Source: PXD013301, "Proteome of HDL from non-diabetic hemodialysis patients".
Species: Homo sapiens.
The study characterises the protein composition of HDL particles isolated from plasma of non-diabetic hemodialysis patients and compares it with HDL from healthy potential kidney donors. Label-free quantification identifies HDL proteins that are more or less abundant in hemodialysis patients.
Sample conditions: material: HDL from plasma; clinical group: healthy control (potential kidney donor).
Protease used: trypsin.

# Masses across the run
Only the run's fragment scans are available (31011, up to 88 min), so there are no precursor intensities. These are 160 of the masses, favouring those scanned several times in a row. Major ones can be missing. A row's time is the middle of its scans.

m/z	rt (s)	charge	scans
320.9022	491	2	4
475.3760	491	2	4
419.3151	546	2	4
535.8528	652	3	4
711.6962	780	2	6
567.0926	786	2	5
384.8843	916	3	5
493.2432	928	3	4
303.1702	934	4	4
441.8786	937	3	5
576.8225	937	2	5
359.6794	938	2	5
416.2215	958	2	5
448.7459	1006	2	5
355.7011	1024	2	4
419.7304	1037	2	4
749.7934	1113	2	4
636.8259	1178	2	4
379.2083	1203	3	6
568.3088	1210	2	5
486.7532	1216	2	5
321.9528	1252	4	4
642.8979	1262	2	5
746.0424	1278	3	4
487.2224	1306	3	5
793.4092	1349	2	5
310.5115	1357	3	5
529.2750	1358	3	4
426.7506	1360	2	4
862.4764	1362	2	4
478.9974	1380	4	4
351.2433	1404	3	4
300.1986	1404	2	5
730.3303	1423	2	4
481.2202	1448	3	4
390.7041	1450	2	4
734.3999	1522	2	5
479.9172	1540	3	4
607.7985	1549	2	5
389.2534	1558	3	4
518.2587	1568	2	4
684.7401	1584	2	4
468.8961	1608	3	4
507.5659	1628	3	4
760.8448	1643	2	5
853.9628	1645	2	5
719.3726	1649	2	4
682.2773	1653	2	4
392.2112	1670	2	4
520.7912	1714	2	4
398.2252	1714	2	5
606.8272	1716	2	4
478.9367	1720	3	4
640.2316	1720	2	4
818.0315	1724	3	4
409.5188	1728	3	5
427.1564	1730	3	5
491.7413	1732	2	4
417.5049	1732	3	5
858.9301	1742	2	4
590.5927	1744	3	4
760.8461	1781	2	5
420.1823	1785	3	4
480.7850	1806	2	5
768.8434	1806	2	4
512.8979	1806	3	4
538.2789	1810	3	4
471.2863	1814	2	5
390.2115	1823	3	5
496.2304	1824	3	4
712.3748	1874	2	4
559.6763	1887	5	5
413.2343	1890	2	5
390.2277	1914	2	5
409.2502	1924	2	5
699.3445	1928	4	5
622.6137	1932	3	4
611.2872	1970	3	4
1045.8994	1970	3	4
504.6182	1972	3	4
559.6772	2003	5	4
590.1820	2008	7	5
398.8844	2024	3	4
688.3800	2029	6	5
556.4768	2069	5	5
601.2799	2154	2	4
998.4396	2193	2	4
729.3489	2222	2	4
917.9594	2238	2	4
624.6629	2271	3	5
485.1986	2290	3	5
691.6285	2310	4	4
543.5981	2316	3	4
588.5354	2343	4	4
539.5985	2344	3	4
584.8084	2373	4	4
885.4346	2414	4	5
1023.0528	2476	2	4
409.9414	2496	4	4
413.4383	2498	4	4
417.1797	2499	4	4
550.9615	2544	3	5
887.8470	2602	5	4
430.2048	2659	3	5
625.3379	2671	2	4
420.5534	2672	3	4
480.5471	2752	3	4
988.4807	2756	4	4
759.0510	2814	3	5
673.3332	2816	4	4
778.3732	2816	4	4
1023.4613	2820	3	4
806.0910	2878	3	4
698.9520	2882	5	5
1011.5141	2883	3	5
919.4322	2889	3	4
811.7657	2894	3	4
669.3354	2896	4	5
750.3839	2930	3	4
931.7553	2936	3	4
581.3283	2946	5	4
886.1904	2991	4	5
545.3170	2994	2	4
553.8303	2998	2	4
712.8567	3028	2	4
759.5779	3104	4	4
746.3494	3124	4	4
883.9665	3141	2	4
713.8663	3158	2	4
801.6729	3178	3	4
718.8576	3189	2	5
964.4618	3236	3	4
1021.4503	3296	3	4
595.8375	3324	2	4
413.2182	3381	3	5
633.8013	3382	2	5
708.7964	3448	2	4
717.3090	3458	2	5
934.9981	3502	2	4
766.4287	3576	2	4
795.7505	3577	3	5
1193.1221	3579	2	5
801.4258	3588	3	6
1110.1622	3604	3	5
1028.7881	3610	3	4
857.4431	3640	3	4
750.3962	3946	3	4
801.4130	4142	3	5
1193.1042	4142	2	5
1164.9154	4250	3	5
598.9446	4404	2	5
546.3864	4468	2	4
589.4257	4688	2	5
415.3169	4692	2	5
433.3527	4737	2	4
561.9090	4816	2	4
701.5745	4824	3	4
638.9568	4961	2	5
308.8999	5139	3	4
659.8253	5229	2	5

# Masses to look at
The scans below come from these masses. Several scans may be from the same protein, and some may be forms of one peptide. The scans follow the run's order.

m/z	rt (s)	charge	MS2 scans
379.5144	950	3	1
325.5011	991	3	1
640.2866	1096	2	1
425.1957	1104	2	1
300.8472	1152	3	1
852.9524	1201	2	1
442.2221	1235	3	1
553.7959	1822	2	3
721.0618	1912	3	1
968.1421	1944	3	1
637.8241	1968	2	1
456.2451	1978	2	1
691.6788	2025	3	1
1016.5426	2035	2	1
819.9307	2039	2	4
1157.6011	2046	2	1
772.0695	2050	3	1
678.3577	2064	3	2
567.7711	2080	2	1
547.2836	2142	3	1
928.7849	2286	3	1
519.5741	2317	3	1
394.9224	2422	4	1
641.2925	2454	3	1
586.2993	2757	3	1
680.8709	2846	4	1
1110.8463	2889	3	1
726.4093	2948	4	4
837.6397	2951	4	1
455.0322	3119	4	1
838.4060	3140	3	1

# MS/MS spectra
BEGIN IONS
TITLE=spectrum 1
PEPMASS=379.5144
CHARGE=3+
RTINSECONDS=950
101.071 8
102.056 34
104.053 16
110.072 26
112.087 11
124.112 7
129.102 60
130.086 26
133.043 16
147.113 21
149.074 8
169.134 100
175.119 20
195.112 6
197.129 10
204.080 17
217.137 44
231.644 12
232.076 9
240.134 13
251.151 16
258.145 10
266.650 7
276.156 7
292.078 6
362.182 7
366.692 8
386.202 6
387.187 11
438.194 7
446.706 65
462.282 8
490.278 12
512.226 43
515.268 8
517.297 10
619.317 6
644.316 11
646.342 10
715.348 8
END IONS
Interpreted peaks: y1+ +R 175.12, y4++ +SNR 266.65, y6++ +AE 366.69, y7++ +C(+57.02) 446.71, y8++ +M 512.23, y4-NH3+ 515.27, y5-NH3+ 644.32, y6-NH3+ 715.35, y7-NH3++ 438.19, a2+ 217.14, immonium E 102.06, immonium M 104.05, immonium R-NH3 112.09, immonium C(cam) 133.04
Putative peptide: LMC(+57.02)AESNRR
Chance of being right: 99%
Source protein: Complement factor D (CFD, P00746)

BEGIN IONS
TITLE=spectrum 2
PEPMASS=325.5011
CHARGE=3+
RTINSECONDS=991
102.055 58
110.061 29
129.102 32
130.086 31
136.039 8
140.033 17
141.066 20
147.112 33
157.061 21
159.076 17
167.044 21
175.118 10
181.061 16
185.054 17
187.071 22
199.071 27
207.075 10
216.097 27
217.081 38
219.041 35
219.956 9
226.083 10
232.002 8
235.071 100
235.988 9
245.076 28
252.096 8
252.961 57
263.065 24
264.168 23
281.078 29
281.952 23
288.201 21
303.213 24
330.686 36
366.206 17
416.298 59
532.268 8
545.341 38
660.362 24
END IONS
Interpreted peaks: y1+ +K 147.11, y2+ +R 303.21, y3+ +L 416.30, y4+ +E 545.34, y5+ +D 660.36, y5++ 330.69, y6++ +A 366.21, y1-H2O+ 129.10, y1-NH3+ 130.09, y4-H2O++ 264.17, b2-H2O+ 226.08, a2+ 216.10, immonium E 102.06
Putative peptide: NEADELRK
Chance of being right: 99%
Source protein: Apolipoprotein L1 (APOL1, O14791)

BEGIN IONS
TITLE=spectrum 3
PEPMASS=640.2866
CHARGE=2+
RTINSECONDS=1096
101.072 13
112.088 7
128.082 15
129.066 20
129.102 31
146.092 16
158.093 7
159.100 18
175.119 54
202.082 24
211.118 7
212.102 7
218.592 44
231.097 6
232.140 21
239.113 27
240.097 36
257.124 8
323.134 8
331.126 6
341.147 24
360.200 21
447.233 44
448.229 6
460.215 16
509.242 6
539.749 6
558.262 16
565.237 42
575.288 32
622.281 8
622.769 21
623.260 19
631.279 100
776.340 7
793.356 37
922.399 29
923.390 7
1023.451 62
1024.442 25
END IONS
Interpreted peaks: y1+ +R 175.12, y3+ +GQ 360.20, y4+ +S 447.23, y5+ +Q 575.29, y6+ +W(+31.99) 793.36, y7+ +E 922.40, y8+ +T 1023.45, b2+ +QQ 257.12, y1-NH3+ 158.09, y5-NH3+ 558.26, y6-NH3+ 776.34, b2-H2O+ 239.11, b2-NH3+ 240.10, b3-NH3+ 341.15, a1+ 101.07, parent-H2O++ 631.28, int(TE) 231.10, immonium R-NH3 112.09
Putative peptide: QQTEW(+31.99)QSGQR
Chance of being right: 90%
Source protein: Apolipoprotein E (APOE, P02649)

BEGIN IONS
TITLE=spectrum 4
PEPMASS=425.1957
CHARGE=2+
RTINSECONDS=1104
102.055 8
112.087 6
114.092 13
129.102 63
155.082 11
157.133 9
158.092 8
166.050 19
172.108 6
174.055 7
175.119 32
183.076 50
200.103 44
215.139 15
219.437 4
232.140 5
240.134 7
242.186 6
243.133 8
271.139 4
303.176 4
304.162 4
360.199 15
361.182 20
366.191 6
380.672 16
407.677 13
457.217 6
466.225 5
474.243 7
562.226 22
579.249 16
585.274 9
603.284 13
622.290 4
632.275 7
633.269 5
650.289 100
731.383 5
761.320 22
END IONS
Interpreted peaks: y1+ +R 175.12, y2+ +E 304.16, y3+ +G 361.18, y4+ +W(+31.99) 579.25, y5+ +A 650.29, b2+ +AQ 200.10, b3+ +A 271.14, y1-NH3+ 158.09, y4-NH3+ 562.23, y5-H2O+ 632.28, y6-NH3+ 761.32, y6-H2O++ 380.67, b2-NH3+ 183.08, a2+ 172.11, immonium E 102.06, immonium R-NH3 112.09
Putative peptide: AQAW(+31.99)GER
Chance of being right: 90%
Source protein: Apolipoprotein E (APOE, P02649)

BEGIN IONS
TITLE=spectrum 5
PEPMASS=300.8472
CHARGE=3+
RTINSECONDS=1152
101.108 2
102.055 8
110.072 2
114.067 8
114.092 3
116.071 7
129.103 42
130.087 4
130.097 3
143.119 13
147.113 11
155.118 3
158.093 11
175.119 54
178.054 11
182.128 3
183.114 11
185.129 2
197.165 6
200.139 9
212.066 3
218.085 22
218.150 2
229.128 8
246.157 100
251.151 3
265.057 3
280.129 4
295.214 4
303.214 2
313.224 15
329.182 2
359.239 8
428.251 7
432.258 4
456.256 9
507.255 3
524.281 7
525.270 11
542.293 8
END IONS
Interpreted peaks: y1+ +R 175.12, y2+ +A 246.16, y3+ +L 359.24, b2+ +KA 200.14, b3+ +L 313.22, b4+ +D 428.25, b5+ +N 542.29, y1-NH3+ 158.09, y2-NH3+ 229.13, y4-NH3+ 456.26, b2-H2O+ 182.13, b2-NH3+ 183.11, b3-H2O+ 295.21, b5-H2O+ 524.28, b5-NH3+ 525.27, a1+ 101.11, int(AL) 185.13
Putative peptide: KALDNLAR
Chance of being right: 99%
Source protein: Apolipoprotein L1 (APOL1, O14791)

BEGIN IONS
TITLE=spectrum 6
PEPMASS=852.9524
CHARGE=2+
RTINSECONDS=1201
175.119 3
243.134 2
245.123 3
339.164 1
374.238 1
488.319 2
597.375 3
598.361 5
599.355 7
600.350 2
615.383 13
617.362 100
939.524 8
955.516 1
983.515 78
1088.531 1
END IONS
Interpreted peaks: nothing assigned
Putative peptide: unidentified

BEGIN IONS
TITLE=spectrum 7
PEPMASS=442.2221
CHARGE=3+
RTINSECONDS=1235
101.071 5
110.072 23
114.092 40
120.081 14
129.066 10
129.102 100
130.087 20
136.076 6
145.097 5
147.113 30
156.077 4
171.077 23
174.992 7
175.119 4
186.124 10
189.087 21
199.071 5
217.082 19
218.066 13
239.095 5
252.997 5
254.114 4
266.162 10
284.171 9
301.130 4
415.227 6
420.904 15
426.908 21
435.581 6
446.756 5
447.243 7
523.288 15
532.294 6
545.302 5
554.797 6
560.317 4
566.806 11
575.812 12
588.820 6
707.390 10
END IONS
Interpreted peaks: y1+ +K 147.11, y2+ +H 284.17, y3+ +Y 447.24, y4+ +L 560.32, y5+ +F 707.39, y7++ +GK 446.76, y9++ +TD 554.80, b2+ +TD 217.08, y1-H2O+ 129.10, y1-NH3+ 130.09, y2-H2O+ 266.16, b2-H2O+ 199.07, b6-NH3++ 301.13, a2+ 189.09, immonium H 110.07, immonium F 120.08, immonium Y 136.08
Putative peptide: TDTDGKFLYHK
Chance of being right: 99%
Source protein: Protein AMBP (AMBP, P02760)

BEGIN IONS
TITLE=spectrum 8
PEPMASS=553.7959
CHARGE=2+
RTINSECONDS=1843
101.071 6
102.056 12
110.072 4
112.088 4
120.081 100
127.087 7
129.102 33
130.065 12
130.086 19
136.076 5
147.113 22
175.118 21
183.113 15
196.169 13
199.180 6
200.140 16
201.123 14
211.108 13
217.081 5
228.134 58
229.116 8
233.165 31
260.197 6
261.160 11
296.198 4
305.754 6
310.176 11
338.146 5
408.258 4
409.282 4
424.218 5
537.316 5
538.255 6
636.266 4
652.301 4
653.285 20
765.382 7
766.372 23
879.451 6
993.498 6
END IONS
Interpreted peaks: y1+ +K 147.11, y2+ +Y 310.18, y3+ +N 424.22, y5+ +N(+0.98)N 653.29, y6+ +L 766.37, y7+ +I 879.45, y8+ +N 993.50, b2+ +LN 228.13, y1-H2O+ 129.10, y1-NH3+ 130.09, y5-NH3+ 636.27, b2-NH3+ 211.11, a2+ 200.14, immonium Y 136.08
Putative peptide: LNILN(+0.98)NNYK
Chance of being right: 75%
Alternatives: LNILNN(+0.98)NYK (20%)
Source protein: Apolipoprotein L1 (APOL1, O14791)

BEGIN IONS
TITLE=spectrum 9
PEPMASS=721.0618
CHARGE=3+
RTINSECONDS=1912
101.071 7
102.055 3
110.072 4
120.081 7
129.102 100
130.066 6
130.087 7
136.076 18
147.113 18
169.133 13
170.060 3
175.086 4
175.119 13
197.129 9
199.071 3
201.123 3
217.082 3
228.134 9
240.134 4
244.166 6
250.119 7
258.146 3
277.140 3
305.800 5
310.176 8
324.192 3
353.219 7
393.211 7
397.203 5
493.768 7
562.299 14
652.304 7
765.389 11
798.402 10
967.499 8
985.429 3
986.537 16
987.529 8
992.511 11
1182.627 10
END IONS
Interpreted peaks: y1+ +K 147.11, y2+ +Y 310.18, y5+ +NNN 652.30, y6+ +L 765.39, y8+ +NI 992.51, y1-H2O+ 129.10, y1-NH3+ 130.09, immonium Q 101.07, immonium E 102.06, immonium Y 136.08
Putative peptide: KVAQELEEKLNILNNNYK isolated at M+1
Chance of being right: 90%
Source protein: Apolipoprotein L1 (APOL1, O14791)

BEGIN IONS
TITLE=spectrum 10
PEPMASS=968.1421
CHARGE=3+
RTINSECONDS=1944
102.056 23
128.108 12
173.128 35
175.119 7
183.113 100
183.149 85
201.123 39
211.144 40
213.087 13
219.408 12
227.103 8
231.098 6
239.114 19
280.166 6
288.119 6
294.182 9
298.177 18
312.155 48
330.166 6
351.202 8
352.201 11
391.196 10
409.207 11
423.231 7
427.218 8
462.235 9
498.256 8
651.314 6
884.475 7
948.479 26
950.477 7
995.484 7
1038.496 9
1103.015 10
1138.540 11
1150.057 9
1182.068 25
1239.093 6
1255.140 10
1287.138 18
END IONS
Interpreted peaks: y1+ +R 175.12, y5+ 651.31, y8+ +PSI 948.48, y18++ 1038.50, y19++ +E 1103.02, y20++ +A 1138.54, y21++ +S 1182.07, y23++ +PI 1287.14, b2+ +VT 201.12, b3+ +E 330.17, b4+ +P 427.22, y21-CH4SO++ 1150.06, b2-H2O+ 183.11, b3-H2O+ 312.16, b4-H2O+ 409.21, b23-NH3++ 1239.09, a2+ 173.13, int(PI-CO) 183.15, int(PI) 211.14, int(TE-H2O) 213.09, int(EP) 227.10, int(TE) 231.10, int(PIS-H2O) 280.17, int(SAE) 288.12, int(PIS) 298.18, int(PISAE) 498.26, immonium E 102.06
Putative peptide: VTEPISAESGEQVERVNEPSILEM(+15.99)SR
Chance of being right: 90%
Source protein: Apolipoprotein L1 (APOL1, O14791)

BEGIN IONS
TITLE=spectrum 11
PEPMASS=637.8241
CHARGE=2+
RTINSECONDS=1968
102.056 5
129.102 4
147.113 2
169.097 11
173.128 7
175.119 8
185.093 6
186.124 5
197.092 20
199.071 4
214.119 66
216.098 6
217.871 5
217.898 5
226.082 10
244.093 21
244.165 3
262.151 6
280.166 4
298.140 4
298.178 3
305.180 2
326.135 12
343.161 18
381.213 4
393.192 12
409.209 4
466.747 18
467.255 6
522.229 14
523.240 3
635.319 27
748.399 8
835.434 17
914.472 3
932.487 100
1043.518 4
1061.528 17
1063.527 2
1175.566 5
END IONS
Interpreted peaks: y1+ +R 175.12, y2+ +S 262.15, y3+ +M 393.19, y4+ +E 522.23, y5+ +L 635.32, y6+ +I 748.40, y7+ +S 835.43, y8+ +P 932.49, y8++ 466.75, y9+ +E 1061.53, y10+ +N 1175.57, b2+ +VN 214.12, b3+ +E 343.16, y8-H2O+ 914.47, y9-H2O+ 1043.52, b2-NH3+ 197.09, b3-NH3+ 326.14, a2+ 186.12, int(PS) 185.09, int(NE-CO) 216.10, int(NE-H2O) 226.08, int(NE) 244.09, int(PSI-H2O) 280.17, int(PSI) 298.18, immonium E 102.06
Putative peptide: VNEPSILEMSR
Chance of being right: 99%
Source protein: Apolipoprotein L1 (APOL1, O14791)

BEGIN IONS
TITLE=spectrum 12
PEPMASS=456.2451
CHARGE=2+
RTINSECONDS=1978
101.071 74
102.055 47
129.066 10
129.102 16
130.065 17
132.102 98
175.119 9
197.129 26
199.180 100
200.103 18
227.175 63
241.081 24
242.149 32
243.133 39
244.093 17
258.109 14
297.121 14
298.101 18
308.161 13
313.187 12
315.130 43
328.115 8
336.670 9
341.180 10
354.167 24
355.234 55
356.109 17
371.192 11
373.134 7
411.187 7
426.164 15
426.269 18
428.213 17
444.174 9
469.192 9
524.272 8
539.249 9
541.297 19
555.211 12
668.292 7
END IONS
Interpreted peaks: y1+ +L 132.10, y2+ +E(-18.01) 243.13, y3+ +Q 371.19, b2+ +IL 227.18, b3+ +Q 355.23, b4+ +A 426.27, b5+ +D 541.30, y3-NH3+ 354.17, y4-NH3+ 469.19, y5-H2O+ 539.25, y6-NH3+ 668.29, b5-NH3+ 524.27, a2+ 199.18, int(QA) 200.10, int(LQ) 242.15, int(DQ) 244.09, int(LQA) 313.19, int(QAD) 315.13, int(ADQE(-18.01)) 426.16, int(LQAD) 428.21, immonium Q 101.07
Putative peptide: ILQADQE(-18.01)L
Chance of being right: 85%
Source protein: Apolipoprotein L1 (APOL1, O14791)

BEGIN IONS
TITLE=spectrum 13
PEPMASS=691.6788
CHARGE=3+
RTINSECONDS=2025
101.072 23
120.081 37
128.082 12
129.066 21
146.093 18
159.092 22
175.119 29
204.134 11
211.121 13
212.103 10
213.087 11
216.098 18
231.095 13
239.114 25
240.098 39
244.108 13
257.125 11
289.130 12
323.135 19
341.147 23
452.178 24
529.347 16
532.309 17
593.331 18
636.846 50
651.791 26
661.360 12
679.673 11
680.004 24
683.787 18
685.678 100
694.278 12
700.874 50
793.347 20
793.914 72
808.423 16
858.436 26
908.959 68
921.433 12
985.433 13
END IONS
Interpreted peaks: y1+ +R 175.12, y5+ 529.35, y10++ 593.33, y11++ +S 636.85, y12++ +Q 700.87, y13++ +W 793.91, y14++ +E 858.44, y15++ +T 908.96, b2+ +QQ 257.13, b2-H2O+ 239.11, b2-NH3+ 240.10, b3-NH3+ 341.15, a1+ 101.07, parent-H2O+++ 685.68, int(QS) 216.10, immonium W 159.09
Putative peptide: QQTEWQSGQRWELALGR
Chance of being right: 99%
Source protein: Apolipoprotein E (APOE, P02649)

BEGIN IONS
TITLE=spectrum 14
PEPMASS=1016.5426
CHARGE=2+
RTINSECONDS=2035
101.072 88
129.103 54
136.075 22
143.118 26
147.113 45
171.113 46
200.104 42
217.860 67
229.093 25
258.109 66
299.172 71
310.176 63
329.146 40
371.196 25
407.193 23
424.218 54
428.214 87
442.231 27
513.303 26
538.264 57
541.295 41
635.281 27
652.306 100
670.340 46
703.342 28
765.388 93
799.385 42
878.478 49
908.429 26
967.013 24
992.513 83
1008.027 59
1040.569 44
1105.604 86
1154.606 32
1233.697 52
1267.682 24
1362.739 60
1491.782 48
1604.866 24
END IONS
Interpreted peaks: y1+ +K 147.11, y2+ +Y 310.18, y3+ +N 424.22, y4+ +N 538.26, y5+ +N 652.31, y6+ +L 765.39, y7+ +I 878.48, y8+ +N 992.51, y9+ +L 1105.60, y10+ +K 1233.70, y11+ +E 1362.74, y12+ +E 1491.78, y13+ +L 1604.87, y16++ +AQE 967.01, b2+ +VA 171.11, b3+ +Q 299.17, b4+ +E 428.21, b5+ +L 541.30, b6+ +E 670.34, b7+ +E 799.39, b9+ +KL 1040.57, b10+ +N 1154.61, b11+ +I 1267.68, y1-H2O+ 129.10, y3-NH3+ 407.19, y5-NH3+ 635.28, a2+ 143.12, a5+ 513.30, parent-NH3++ 1008.03, int(AQ) 200.10, int(NN) 229.09, int(QE) 258.11, int(AQE) 329.15, int(QEL) 371.20, int(AQEL) 442.23, immonium Q 101.07, immonium Y 136.08
Putative peptide: VAQELEEKLNILNNNYK
Chance of being right: 99%
Source protein: Apolipoprotein L1 (APOL1, O14791)

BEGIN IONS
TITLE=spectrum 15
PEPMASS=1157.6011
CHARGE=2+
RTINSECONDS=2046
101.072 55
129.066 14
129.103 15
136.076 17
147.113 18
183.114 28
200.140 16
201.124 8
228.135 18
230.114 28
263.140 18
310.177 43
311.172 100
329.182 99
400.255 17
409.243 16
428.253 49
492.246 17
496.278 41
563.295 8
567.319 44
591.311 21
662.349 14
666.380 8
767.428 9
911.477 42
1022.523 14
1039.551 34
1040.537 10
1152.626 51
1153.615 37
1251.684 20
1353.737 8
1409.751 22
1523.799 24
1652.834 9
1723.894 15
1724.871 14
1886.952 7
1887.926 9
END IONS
Interpreted peaks: y1+ +K 147.11, y2+ +Y 310.18, y3+ +V 409.24, y4+ +S 496.28, y5+ +A 567.32, y6+ +V 666.38, y7+ +T 767.43, y9+ +GS 911.48, y10+ +Q 1039.55, y11+ +L 1152.63, y12+ +V 1251.68, y14+ +GT 1409.75, y15+ +N 1523.80, y16+ +E 1652.83, y17+ +A 1723.89, y18+ +Y 1886.95, b2+ +VT 201.12, b3+ +Q 329.18, b4+ +V 428.25, b5+ +Y 591.31, b6+ +A 662.35, y1-H2O+ 129.10, y10-NH3+ 1022.52, b2-H2O+ 183.11, b3-H2O+ 311.17, b19-H2O+ 1887.93, a4+ 400.26, int(QV-CO) 200.14, int(QV) 228.14, int(TQ) 230.11, int(VY) 263.14, int(TQVY) 492.25, immonium Q 101.07, immonium Y 136.08
Putative peptide: VTQVYAENGTVLQGSTVASVYK
Chance of being right: 99%
Source protein: Serum paraoxonase/arylesterase 1 (PON1, P27169)

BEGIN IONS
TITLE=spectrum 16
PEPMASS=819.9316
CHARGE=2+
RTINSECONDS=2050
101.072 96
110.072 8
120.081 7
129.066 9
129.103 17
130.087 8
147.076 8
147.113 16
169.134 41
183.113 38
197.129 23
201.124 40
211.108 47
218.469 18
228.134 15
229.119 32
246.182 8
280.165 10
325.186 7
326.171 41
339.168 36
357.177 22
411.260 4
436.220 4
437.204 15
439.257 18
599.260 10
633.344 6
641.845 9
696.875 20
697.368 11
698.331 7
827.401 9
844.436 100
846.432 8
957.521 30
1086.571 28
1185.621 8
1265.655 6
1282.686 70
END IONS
Interpreted peaks: y1+ +K 147.11, y2+ +V 246.18, y5+ +C(+57.02)NL 633.34, y7+ +PN 844.44, y8+ +L 957.52, y9+ +E 1086.57, y10+ +V 1185.62, y11+ +P 1282.69, y11++ 641.85, b2+ +EV 229.12, b3+ +Q 357.18, y1-H2O+ 129.10, y1-NH3+ 130.09, y11-NH3+ 1265.66, y12-H2O++ 696.88, y12-NH3++ 697.37, b2-H2O+ 211.11, b3-H2O+ 339.17, b4-H2O+ 436.22, b4-NH3+ 437.20, a2+ 201.12, int(PV-CO) 169.13, int(PV) 197.13, int(VQ) 228.13, int(VQP) 325.19, int(PVE) 326.17, int(PVEL) 439.26, int(PNC(+57.02)NL) 599.26, int(PNC(+57.02)NLV) 698.33, immonium Q 101.07
Putative peptide: EVQPVELPNC(+57.02)NLVK
Chance of being right: 99%
Source protein: Serum paraoxonase/arylesterase 1 (PON1, P27169)

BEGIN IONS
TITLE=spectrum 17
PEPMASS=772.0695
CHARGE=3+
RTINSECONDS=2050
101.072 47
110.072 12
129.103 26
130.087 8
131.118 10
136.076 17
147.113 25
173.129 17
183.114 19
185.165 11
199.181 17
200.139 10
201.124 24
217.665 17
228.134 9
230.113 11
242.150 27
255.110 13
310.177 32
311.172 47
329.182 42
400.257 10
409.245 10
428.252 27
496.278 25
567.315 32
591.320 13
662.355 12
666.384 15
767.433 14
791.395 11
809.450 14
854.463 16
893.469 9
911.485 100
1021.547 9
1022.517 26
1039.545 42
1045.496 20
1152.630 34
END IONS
Same neutral mass as scan 15, at another charge and at about the same time. The peaks in common include scan 15's y3+, y4+, y5+, y6+, y7+, y9+, y10+ and y11+.
Interpreted peaks: y1+ +K 147.11, y2+ +Y 310.18, y3+ +V 409.25, y4+ +S 496.28, y5+ +A 567.32, y6+ +V 666.38, y7+ +T 767.43, y8+ +S 854.46, y9+ +G 911.49, y10+ +Q 1039.55, y11+ +L 1152.63, b2+ +VT 201.12, b3+ +Q 329.18, b4+ +V 428.25, b5+ +Y 591.32, b6+ +A 662.36, b7+ +E 791.40, y1-H2O+ 129.10, y1-NH3+ 130.09, y9-H2O+ 893.47, y10-NH3+ 1022.52, b2-H2O+ 183.11, b3-H2O+ 311.17, b10-H2O+ 1045.50, a2+ 173.13, a4+ 400.26, int(QV-CO) 200.14, int(QV) 228.13, int(TQ) 230.11, int(LQ) 242.15, immonium Q 101.07, immonium Y 136.08
Putative peptide: VTQVYAENGTVLQGSTVASVYK
Chance of being right: 99%
Source protein: Serum paraoxonase/arylesterase 1 (PON1, P27169)

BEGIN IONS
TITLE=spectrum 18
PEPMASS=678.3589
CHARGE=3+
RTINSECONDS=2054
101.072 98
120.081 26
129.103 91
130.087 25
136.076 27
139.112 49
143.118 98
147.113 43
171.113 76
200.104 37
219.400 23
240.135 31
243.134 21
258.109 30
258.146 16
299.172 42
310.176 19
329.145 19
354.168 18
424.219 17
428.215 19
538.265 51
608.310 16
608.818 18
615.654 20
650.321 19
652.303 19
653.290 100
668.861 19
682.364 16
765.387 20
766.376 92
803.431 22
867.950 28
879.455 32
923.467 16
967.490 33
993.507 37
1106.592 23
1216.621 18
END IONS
Compared with scan 14, this peptide measures about 0.98 Da heavier. Shared peaks include that scan's b2+, b3+, b4+, y1+, y2+, y3+ and y4+. Moved by the same mass: scan 14's y5+ to 653.29, y6+ to 766.38, y7+ to 879.46, y8+ to 993.51, y9+ to 1106.59.
Interpreted peaks: y1+ +K 147.11, y2+ +Y 310.18, y3+ +N 424.22, y4+ +N 538.27, y5+ +N(+0.98) 653.29, y6+ +L 766.38, y7+ +I 879.46, y8+ +N 993.51, y9+ +L 1106.59, y11++ +EK 682.36, y13++ +LE 803.43, y14++ +E 867.95, y16++ +AQ 967.49, b2+ +VA 171.11, b3+ +Q 299.17, b4+ +E 428.22, y1-H2O+ 129.10, y1-NH3+ 130.09, y15-NH3++ 923.47, a2+ 143.12, int(AQ) 200.10, int(EK-H2O) 240.14, int(EL) 243.13, int(QE) 258.11, int(EK) 258.15, int(AQE) 329.15, immonium Q 101.07, immonium Y 136.08
Putative peptide: VAQELEEKLNILN(+0.98)NNYK
Chance of being right: 90%
Alternatives: VAQELEEKLNILNN(+0.98)NYK (5%)
Source protein: Apolipoprotein L1 (APOL1, O14791)

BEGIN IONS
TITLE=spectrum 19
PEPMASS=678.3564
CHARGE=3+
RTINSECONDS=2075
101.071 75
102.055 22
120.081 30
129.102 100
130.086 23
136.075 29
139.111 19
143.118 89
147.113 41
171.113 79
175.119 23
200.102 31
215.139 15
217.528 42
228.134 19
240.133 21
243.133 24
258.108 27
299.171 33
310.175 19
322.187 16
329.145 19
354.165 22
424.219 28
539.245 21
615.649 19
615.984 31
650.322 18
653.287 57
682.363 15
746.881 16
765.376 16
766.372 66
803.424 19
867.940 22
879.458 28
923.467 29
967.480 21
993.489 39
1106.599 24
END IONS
Same precursor as scan 18 and at about the same time. A modification may sit on another residue here, which would move the fragments between the two sites. Recurring here: scan 18's y3+, y5+, y6+, y7+, y8+, y11++, y13++ and y14++.
Interpreted peaks: y1+ +K 147.11, y2+ +Y 310.18, y3+ +N 424.22, y4+ +N(+0.98) 539.25, y5+ +N 653.29, y6+ +L 766.37, y7+ +I 879.46, y8+ +N 993.49, y11++ +EKL 682.36, y12++ +E 746.88, y13++ +L 803.42, y14++ +E 867.94, b2+ +VA 171.11, b3+ +Q 299.17, y1-H2O+ 129.10, y1-NH3+ 130.09, y15-NH3++ 923.47, a2+ 143.12, int(AQ) 200.10, int(EL-CO) 215.14, int(LN) 228.13, int(EL) 243.13, int(QE) 258.11, int(AQE) 329.15, immonium Q 101.07, immonium E 102.06, immonium Y 136.08
Putative peptide: VAQELEEKLNILNN(+0.98)NYK
Chance of being right: 85%
Alternatives: VAQELEEKLNILNNN(+0.98)YK (10%)
Source protein: Apolipoprotein L1 (APOL1, O14791)

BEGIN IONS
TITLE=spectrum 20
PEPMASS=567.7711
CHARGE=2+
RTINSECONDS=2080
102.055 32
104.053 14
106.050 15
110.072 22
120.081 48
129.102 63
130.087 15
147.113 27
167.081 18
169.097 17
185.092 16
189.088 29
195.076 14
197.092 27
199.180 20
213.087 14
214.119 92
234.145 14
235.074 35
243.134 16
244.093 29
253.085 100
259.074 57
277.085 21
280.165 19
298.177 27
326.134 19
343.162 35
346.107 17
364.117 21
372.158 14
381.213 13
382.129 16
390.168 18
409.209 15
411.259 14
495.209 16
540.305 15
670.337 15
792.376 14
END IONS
Relative to scan 11, this peptide measures about 140.11 Da lighter. Recurring here: that scan's b2+ and b3+. Moved by the same mass: that scan's y3+ to 253.09 (y2+ here), y4+ to 382.13 (y3+ here), y5+ to 495.21 (y4+ here), y8+ to 792.38 (y7+ here).
Interpreted peaks: y1+ +S 106.05, y2+ +M(+15.99) 253.09, y3+ +E 382.13, y4+ +L 495.21, y7+ +PSI 792.38, b2+ +VN 214.12, b3+ +E 343.16, y2-CH4SO+ 189.09, y2-H2O+ 235.07, y3-H2O+ 364.12, b2-NH3+ 197.09, b3-NH3+ 326.13, int(PSI-H2O) 280.17, int(PSI) 298.18, int(LEM(+15.99)-H2O) 372.16, int(LEM(+15.99)) 390.17, int(PSIL) 411.26, int(PSILE) 540.31, immonium E 102.06, immonium M 104.05
Putative peptide: VNEPSILEM(+15.99)S
Chance of being right: 99%
Source protein: Apolipoprotein L1 (APOL1, O14791)

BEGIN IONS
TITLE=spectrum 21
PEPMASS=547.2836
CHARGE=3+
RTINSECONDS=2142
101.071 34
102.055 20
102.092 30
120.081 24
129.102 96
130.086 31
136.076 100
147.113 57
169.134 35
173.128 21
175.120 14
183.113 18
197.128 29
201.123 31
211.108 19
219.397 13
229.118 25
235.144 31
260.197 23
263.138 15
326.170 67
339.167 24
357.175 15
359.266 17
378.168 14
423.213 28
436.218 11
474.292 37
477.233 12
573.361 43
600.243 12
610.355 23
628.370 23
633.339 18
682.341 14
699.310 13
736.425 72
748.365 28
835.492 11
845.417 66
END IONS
Relative to scan 16, this peptide measures about 0.98 Da heavier. Recurring here: that scan's b2+, b3+, y1+ and y5+. Moved by the same mass: scan 16's y7+ to 845.42.
Interpreted peaks: y1+ +K 147.11, y3+ +LV 359.27, y5+ +C(+57.02)N 633.34, y6+ +N(+0.98) 748.37, y7+ +P 845.42, y7++ 423.21, b2+ +EV 229.12, b3+ +Q 357.18, b6+ +PVE 682.34, y1-H2O+ 129.10, y1-NH3+ 130.09, b2-H2O+ 211.11, b3-H2O+ 339.17, b4-H2O+ 436.22, a1+ 102.06, a2+ 201.12, int(PVE) 326.17, int(PN(+0.98)C(+57.02)NL) 600.24, int(PN(+0.98)C(+57.02)NLV) 699.31, immonium Q 101.07
Putative peptide: EVQPVELPN(+0.98)C(+57.02)NLVK
Chance of being right: 55%
Alternatives: EVQPVELPNC(+57.02)N(+0.98)LVK (45%)
Source protein: Serum paraoxonase/arylesterase 1 (PON1, P27169)

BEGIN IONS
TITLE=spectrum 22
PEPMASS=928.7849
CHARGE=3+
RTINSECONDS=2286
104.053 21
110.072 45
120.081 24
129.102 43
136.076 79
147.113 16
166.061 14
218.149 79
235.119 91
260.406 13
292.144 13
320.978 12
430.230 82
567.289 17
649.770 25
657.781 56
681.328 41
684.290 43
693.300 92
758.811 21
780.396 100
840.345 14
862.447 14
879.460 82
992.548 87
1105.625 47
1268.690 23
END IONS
Interpreted peaks: y1+ +K 147.11, y2+ +A 218.15, y4+ +PD 430.23, y5+ +H 567.29, y6+ +N 681.33, y7+ +V 780.40, y8+ +V 879.46, y9+ +L 992.55, y10+ +L 1105.63, y11+ +Y 1268.69, b2+ +PH 235.12, b3+ +G 292.14, b12++ 657.78, b13++ +A 693.30, b14++ +M 758.81, b15++ +Y 840.35, y1-H2O+ 129.10, y8-NH3+ 862.45, b13-H2O++ 684.29, immonium M 104.05, immonium H 110.07, immonium F 120.08, immonium Y 136.08
Putative peptide: PHGISTFTDEDNAMYLLVVNHPDAK
Chance of being right: 99%
Source protein: Serum paraoxonase/arylesterase 1 (PON1, P27169)

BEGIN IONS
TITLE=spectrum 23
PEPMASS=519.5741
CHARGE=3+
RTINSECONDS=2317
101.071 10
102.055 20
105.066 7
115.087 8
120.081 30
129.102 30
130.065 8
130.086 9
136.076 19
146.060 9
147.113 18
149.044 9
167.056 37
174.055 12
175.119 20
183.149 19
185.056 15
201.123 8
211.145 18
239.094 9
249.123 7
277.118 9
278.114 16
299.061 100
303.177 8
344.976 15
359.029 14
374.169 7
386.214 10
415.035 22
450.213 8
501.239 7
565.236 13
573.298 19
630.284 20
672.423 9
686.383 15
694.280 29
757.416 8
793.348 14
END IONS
Interpreted peaks: y1+ +R 175.12, y2+ +Q 303.18, y3+ +M(+15.99) 450.21, y4+ +D 565.24, y5+ +E 694.28, y6+ +V 793.35, b2+ +SW(+3.99) 278.11, y3-CH4SO+ 386.21, y4-CH4SO+ 501.24, y5-CH4SO+ 630.28, int(FEP) 374.17, immonium Q 101.07, immonium E 102.06, immonium F 120.08
Putative peptide: SW(+3.99)FEPLVEDM(+15.99)QR
Chance of being right: 85%
Source protein: Apolipoprotein E (APOE, P02649)

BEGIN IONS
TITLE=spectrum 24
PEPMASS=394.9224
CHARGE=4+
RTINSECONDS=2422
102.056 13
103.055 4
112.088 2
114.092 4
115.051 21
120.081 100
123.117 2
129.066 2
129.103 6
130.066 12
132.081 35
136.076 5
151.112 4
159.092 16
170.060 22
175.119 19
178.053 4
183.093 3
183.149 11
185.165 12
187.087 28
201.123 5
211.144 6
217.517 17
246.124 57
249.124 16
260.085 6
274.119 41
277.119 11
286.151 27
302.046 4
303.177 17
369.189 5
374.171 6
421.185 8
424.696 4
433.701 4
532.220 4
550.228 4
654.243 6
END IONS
Interpreted peaks: y1+ +R 175.12, y2+ +Q 303.18, b2+ +SW 274.12, b3+ +F 421.19, b4+ +E 550.23, y2-NH3+ 286.15, y5-CH4SO+ 654.24, b4-H2O+ 532.22, a2+ 246.12, int(PL-CO) 183.15, int(PL) 211.14, int(FE-CO) 249.12, int(FE) 277.12, int(FEP) 374.17, immonium E 102.06, immonium R-NH3 112.09, immonium F 120.08, immonium W 159.09
Putative peptide: SWFEPLVEDM(+15.99)QR with an aluminium ion in place of three protons (+23.958 Da) (unlocalised)
Chance of being right: 40%
Source protein: Apolipoprotein E (APOE, P02649), if the peptide is right

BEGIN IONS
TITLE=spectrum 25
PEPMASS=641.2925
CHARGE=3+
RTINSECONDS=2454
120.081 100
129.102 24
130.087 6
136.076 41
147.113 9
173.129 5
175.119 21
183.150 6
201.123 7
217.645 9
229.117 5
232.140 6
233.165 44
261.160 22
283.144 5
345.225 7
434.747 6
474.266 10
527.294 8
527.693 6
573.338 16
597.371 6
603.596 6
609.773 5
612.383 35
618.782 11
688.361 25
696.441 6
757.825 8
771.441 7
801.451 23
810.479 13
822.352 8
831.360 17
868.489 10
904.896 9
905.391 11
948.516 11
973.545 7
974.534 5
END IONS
Interpreted peaks: y1+ +R 175.12, y7+ 771.44, y8+ +P 868.49, y8++ 434.75, y11++ +SE(+37.95)N 618.78, y13++ +YD 757.83, y14++ +F 831.36, y15++ +F 904.90, y15+++ 603.60, b2+ +IF 261.16, y11-H2O++ 609.77, y14-H2O++ 822.35, a2+ 233.17, int(EV-CO) 201.12, int(EV) 229.12, immonium F 120.08, immonium Y 136.08, y15++ 13C 905.39
Putative peptide: IFFYDSENPPASEVLR with a calcium ion in place of two protons (+37.947 Da) (unlocalised)
Chance of being right: 40%
Source protein: Serum paraoxonase/arylesterase 1 (PON1, P27169), if the peptide is right

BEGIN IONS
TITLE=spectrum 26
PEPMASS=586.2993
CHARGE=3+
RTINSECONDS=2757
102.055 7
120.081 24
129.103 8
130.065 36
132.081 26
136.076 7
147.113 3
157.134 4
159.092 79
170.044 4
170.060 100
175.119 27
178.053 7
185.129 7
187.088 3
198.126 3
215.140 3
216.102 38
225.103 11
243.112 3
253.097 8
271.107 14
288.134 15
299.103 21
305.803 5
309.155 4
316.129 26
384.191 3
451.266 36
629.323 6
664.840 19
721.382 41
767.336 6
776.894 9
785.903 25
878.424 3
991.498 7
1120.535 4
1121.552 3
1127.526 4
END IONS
Interpreted peaks: y1+ +R 175.12, y3+ +YL 451.27, y9++ 629.32, y10++ +A 664.84, y11++ +L 721.38, y12++ +E 785.90, b2+ +WE 316.13, y5-NH3+ 767.34, y8-NH3+ 1127.53, y12-H2O++ 776.89, a2+ 288.13, int(LA-CO) 157.13, int(LA) 185.13, immonium E 102.06, immonium F 120.08, immonium Y 136.08, immonium W 159.09
Putative peptide: WELALGRFW(+31.99)DYLR
Chance of being right: 85%
Source protein: Apolipoprotein E (APOE, P02649)

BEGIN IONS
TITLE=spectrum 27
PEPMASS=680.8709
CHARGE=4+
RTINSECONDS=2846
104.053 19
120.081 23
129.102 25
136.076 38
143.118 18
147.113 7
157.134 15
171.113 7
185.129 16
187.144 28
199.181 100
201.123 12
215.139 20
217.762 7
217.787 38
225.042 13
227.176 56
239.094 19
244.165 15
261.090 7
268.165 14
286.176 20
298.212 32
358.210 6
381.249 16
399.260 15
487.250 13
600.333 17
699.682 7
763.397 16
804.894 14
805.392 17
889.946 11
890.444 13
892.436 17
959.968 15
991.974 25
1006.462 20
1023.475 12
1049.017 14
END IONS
Interpreted peaks: y8+ 1006.46, y13++ 804.89, y15++ +GL 889.95, y17++ +GM(+15.99) 991.97, b2+ +LI 227.18, b3+ +A 298.21, a2+ 199.18, int(LG-CO) 143.12, int(IA-CO) 157.13, int(LG) 171.11, int(IA) 185.13, int(LT-CO) 187.14, int(LT) 215.14, int(ALT-H2O) 268.17, int(ALT) 286.18, int(IALT) 399.26, immonium M 104.05, immonium F 120.08, immonium Y 136.08, y13++ 13C 805.39, y15++ 13C 890.44
Putative peptide: LIALTLLGM(+15.99)GLALFRN(+0.98)HQSSYQTR
Chance of being right: 60%
Alternatives: LIALTLLGM(+15.99)GLALFRNHQ(+0.98)SSYQTR (5%); LIALTLLGM(+15.99)GLALFRNHQSSYQ(+0.98)TR (5%)
Source protein: Serum paraoxonase/arylesterase 1 (PON1, P27169), if the peptide is right

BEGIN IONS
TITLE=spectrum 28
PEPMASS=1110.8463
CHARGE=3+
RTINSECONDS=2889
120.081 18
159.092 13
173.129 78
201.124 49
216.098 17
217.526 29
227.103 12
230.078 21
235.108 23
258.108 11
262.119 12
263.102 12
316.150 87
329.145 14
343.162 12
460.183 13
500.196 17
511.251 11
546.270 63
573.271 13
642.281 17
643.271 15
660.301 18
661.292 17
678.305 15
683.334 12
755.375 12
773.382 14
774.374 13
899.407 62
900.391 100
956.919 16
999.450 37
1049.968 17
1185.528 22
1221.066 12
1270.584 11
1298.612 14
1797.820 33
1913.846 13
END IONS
Interpreted peaks: y5+ 546.27, y6+ +H 683.33, y8+ +GC(+57.02) 900.39, y9+ +V 999.45, y10+ +W 1185.53, y11+ +L 1298.61, y16+ 1797.82, y16++ 899.41, y17++ +D 956.92, y19++ +SV 1049.97, y23++ 1270.58, b2+ +SL 201.12, b3+ +D 316.15, b6+ +FNT 678.31, b6-H2O+ 660.30, b7-H2O+ 773.38, b7-NH3+ 774.37, a2+ 173.13, int(NT) 216.10, int(PE) 227.10, int(DN) 230.08, int(DF-CO) 235.11, int(FN) 262.12, int(DF) 263.10, int(VDN) 329.15, int(DNI) 343.16, int(PETGD) 500.20, immonium F 120.08, immonium W 159.09
Putative peptide: SLDFNTLVDNISVDPETGDLWVGC(+57.02)HPNGMK
Chance of being right: 90%
Source protein: Serum paraoxonase/arylesterase 1 (PON1, P27169)

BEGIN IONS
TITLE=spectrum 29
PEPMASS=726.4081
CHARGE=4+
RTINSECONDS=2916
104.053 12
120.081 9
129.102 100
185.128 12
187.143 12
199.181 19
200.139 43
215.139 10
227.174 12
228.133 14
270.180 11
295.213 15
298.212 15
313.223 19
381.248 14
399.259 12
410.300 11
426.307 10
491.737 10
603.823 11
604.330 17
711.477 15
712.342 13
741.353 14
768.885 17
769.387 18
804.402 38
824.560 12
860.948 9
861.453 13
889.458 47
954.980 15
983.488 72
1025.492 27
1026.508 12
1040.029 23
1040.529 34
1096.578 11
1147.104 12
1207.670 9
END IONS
Interpreted peaks: y6+ 741.35, y11++ 712.34, y12++ +L 768.89, y13++ +A 804.40, y14++ +L 860.95, y15++ +G 889.46, y16++ +M 954.98, y17++ +G 983.49, y18++ +L 1040.03, y19++ +L 1096.58, y20++ +T 1147.10, b2+ +AK 200.14, b3+ +L 313.22, b4+ +I 426.31, b7+ +ALT 711.48, b8+ +L 824.56, b3-H2O+ 295.21, int(IA) 185.13, int(LT-CO) 187.14, int(LI-CO) 199.18, int(LT) 215.14, int(LI) 227.17, int(LIA) 298.21, int(IALT) 399.26, immonium M 104.05, immonium F 120.08, y12++ 13C 769.39, y14++ 13C 861.45, y18++ 13C 1040.53
Putative peptide: AKLIALTLLGMGLALFRNHQSSYQTR
Chance of being right: 99%
Source protein: Serum paraoxonase/arylesterase 1 (PON1, P27169)

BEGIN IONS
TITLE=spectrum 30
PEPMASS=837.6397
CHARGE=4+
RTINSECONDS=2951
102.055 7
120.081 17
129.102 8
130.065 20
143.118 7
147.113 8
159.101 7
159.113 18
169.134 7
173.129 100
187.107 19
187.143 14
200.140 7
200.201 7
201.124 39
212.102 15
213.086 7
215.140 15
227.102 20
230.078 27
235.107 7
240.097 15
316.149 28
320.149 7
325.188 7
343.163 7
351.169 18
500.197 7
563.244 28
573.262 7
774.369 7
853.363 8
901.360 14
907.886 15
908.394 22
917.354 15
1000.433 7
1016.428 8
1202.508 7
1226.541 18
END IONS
Interpreted peaks: y1+ +K 147.11, y3+ +GM(+15.99) 351.17, y5+ +PN(+0.98) 563.24, y8+ +GC(+57.02)H 917.35, y9+ +V 1016.43, y10+ +W 1202.51, y16++ 907.89, b2+ +SL 201.12, b3+ +D 316.15, y1-H2O+ 129.10, y8-CH4SO+ 853.36, y9-NH3++ 500.20, b7-NH3+ 774.37, a2+ 173.13, int(SV-CO) 159.11, int(SV) 187.11, int(TL-CO) 187.14, int(DP) 213.09, int(TL) 215.14, int(PE) 227.10, int(DN) 230.08, int(DNI) 343.16, immonium E 102.06, immonium F 120.08, y16++ 13C 908.39
Putative peptide: SLDFNTLVDNISVDPETGDLWVGC(+57.02)HPN(+0.98)GM(+15.99)K
Chance of being right: 90%
Source protein: Serum paraoxonase/arylesterase 1 (PON1, P27169)

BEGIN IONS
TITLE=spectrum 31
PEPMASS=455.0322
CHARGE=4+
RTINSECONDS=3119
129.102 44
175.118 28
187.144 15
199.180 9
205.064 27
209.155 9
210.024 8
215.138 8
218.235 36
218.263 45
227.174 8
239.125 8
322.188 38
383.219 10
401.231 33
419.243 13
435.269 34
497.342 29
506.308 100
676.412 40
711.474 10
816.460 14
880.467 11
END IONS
Interpreted peaks: y1+ +R 175.12, y2+ +F 322.19, y3+ +L 435.27, y4+ +A 506.31, y6+ +GL 676.41, y8+ +GM(+15.99) 880.47, b5+ 497.34, b7+ +LT 711.47, int(LT-CO) 187.14, int(LI-CO) 199.18, int(GM(+15.99)) 205.06, int(LT) 215.14, int(LI) 227.17
Putative peptide: AKLIALTLLGM(+15.99)GLALFR
Chance of being right: 99%
Source protein: Serum paraoxonase/arylesterase 1 (PON1, P27169)

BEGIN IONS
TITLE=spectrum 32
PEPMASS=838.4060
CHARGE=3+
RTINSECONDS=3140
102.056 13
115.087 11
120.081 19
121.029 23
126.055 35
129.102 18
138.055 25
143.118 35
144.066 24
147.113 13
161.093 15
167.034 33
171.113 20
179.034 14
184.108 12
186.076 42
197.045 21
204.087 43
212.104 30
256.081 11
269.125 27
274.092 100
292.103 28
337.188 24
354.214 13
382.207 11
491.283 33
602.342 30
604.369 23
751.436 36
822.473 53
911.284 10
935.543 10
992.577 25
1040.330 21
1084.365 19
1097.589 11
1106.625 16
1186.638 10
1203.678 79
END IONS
Interpreted peaks: y1+ +K 147.11, y5+ 491.28, y6+ +I 604.37, y7+ +F 751.44, y8+ +A 822.47, y10+ +GL 992.58, y11+ +N 1106.63, y12+ +P 1203.68, y12++ 602.34, b2+ +GI 171.11, b10+ 1084.37, y1-H2O+ 129.10, y12-NH3+ 1186.64, a2+ 143.12, int(PN-CO) 184.11, int(PN) 212.10, int(PNG) 269.13, int(LPNG) 382.21, immonium E 102.06, immonium F 120.08
Putative peptide: GIETGSEDLEILPNGLAFISSGLK and an iron(III) ion in place of three protons (+52.911 Da), position not fixed by the fragments
Chance of being right: 40%
Source protein: Serum paraoxonase/arylesterase 1 (PON1, P27169), if the peptide is right

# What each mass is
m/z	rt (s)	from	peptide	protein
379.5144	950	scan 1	LMC(+57.02)AESNRR	CFD
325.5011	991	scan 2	NEADELRK	APOL1
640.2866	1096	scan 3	QQTEW(+31.99)QSGQR	APOE
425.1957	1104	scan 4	AQAW(+31.99)GER	APOE
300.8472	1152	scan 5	KALDNLAR	APOL1
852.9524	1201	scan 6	unlabelled	-
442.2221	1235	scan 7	TDTDGKFLYHK	AMBP
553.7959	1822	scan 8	LNILN(+0.98)NNYK (site uncertain)	APOL1
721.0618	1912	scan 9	KVAQELEEKLNILNNNYK isolated at M+1	APOL1
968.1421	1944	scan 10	VTEPISAESGEQVERVNEPSILEM(+15.99)SR	APOL1
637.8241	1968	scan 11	VNEPSILEMSR	APOL1
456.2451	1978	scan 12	ILQADQE(-18.01)L	APOL1
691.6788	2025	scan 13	QQTEWQSGQRWELALGR	APOE
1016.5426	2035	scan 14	VAQELEEKLNILNNNYK	APOL1
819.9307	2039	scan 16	EVQPVELPNC(+57.02)NLVK	PON1
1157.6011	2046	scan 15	VTQVYAENGTVLQGSTVASVYK	PON1
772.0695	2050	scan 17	VTQVYAENGTVLQGSTVASVYK	PON1
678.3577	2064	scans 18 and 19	VAQELEEKLNILN(+0.98)NNYK (site uncertain)	APOL1
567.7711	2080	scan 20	VNEPSILEM(+15.99)S	APOL1
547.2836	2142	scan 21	EVQPVELPN(+0.98)C(+57.02)NLVK (site uncertain)	PON1
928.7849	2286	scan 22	PHGISTFTDEDNAMYLLVVNHPDAK	PON1
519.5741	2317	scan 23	SW(+3.99)FEPLVEDM(+15.99)QR	APOE
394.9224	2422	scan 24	SWFEPLVEDM(+15.99)QR + an aluminium ion in place of three protons (+23.958 Da) (site open) (only a guess)	APOE, if the peptide is right
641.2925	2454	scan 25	IFFYDSENPPASEVLR, carrying a calcium ion in place of two protons (+37.947 Da) at an undetermined site (only a guess)	PON1, if the peptide is right
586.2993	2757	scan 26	WELALGRFW(+31.99)DYLR	APOE
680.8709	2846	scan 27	LIALTLLGM(+15.99)GLALFRN(+0.98)HQSSYQTR (uncertain)	PON1, if the peptide is right
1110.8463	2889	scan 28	SLDFNTLVDNISVDPETGDLWVGC(+57.02)HPNGMK	PON1
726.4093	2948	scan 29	AKLIALTLLGMGLALFRNHQSSYQTR	PON1
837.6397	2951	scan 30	SLDFNTLVDNISVDPETGDLWVGC(+57.02)HPN(+0.98)GM(+15.99)K	PON1
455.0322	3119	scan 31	AKLIALTLLGM(+15.99)GLALFR	PON1
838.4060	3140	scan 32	GIETGSEDLEILPNGLAFISSGLK and an iron(III) ion in place of three protons (+52.911 Da), position not fixed by the fragments (only a guess)	PON1, if the peptide is right

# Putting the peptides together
- Scans 2, 5, 8, 9, 10, 11, 12, 14, 18, 19 and 20: 9 peptides of Apolipoprotein L1 (APOL1, O14791). These scans cover residues 106-120, 306-331 and 373-398 of its 398 residues.
- Scans 3, 4, 13, 23 and 26: 5 peptides of Apolipoprotein E (APOE, P02649). These scans cover residues 34-56, 225-231 and 281-292 of its 317 residues. Scan 24 may belong here too.
- Scans 15, 16, 17, 21, 22, 28, 29, 30 and 31: 6 peptides of Serum paraoxonase/arylesterase 1 (PON1, P27169). These scans cover residues 2-27, 33-46, 114-138, 261-290 and 317-338 of its 355 residues. Scans 25, 27 and 32 may belong here too.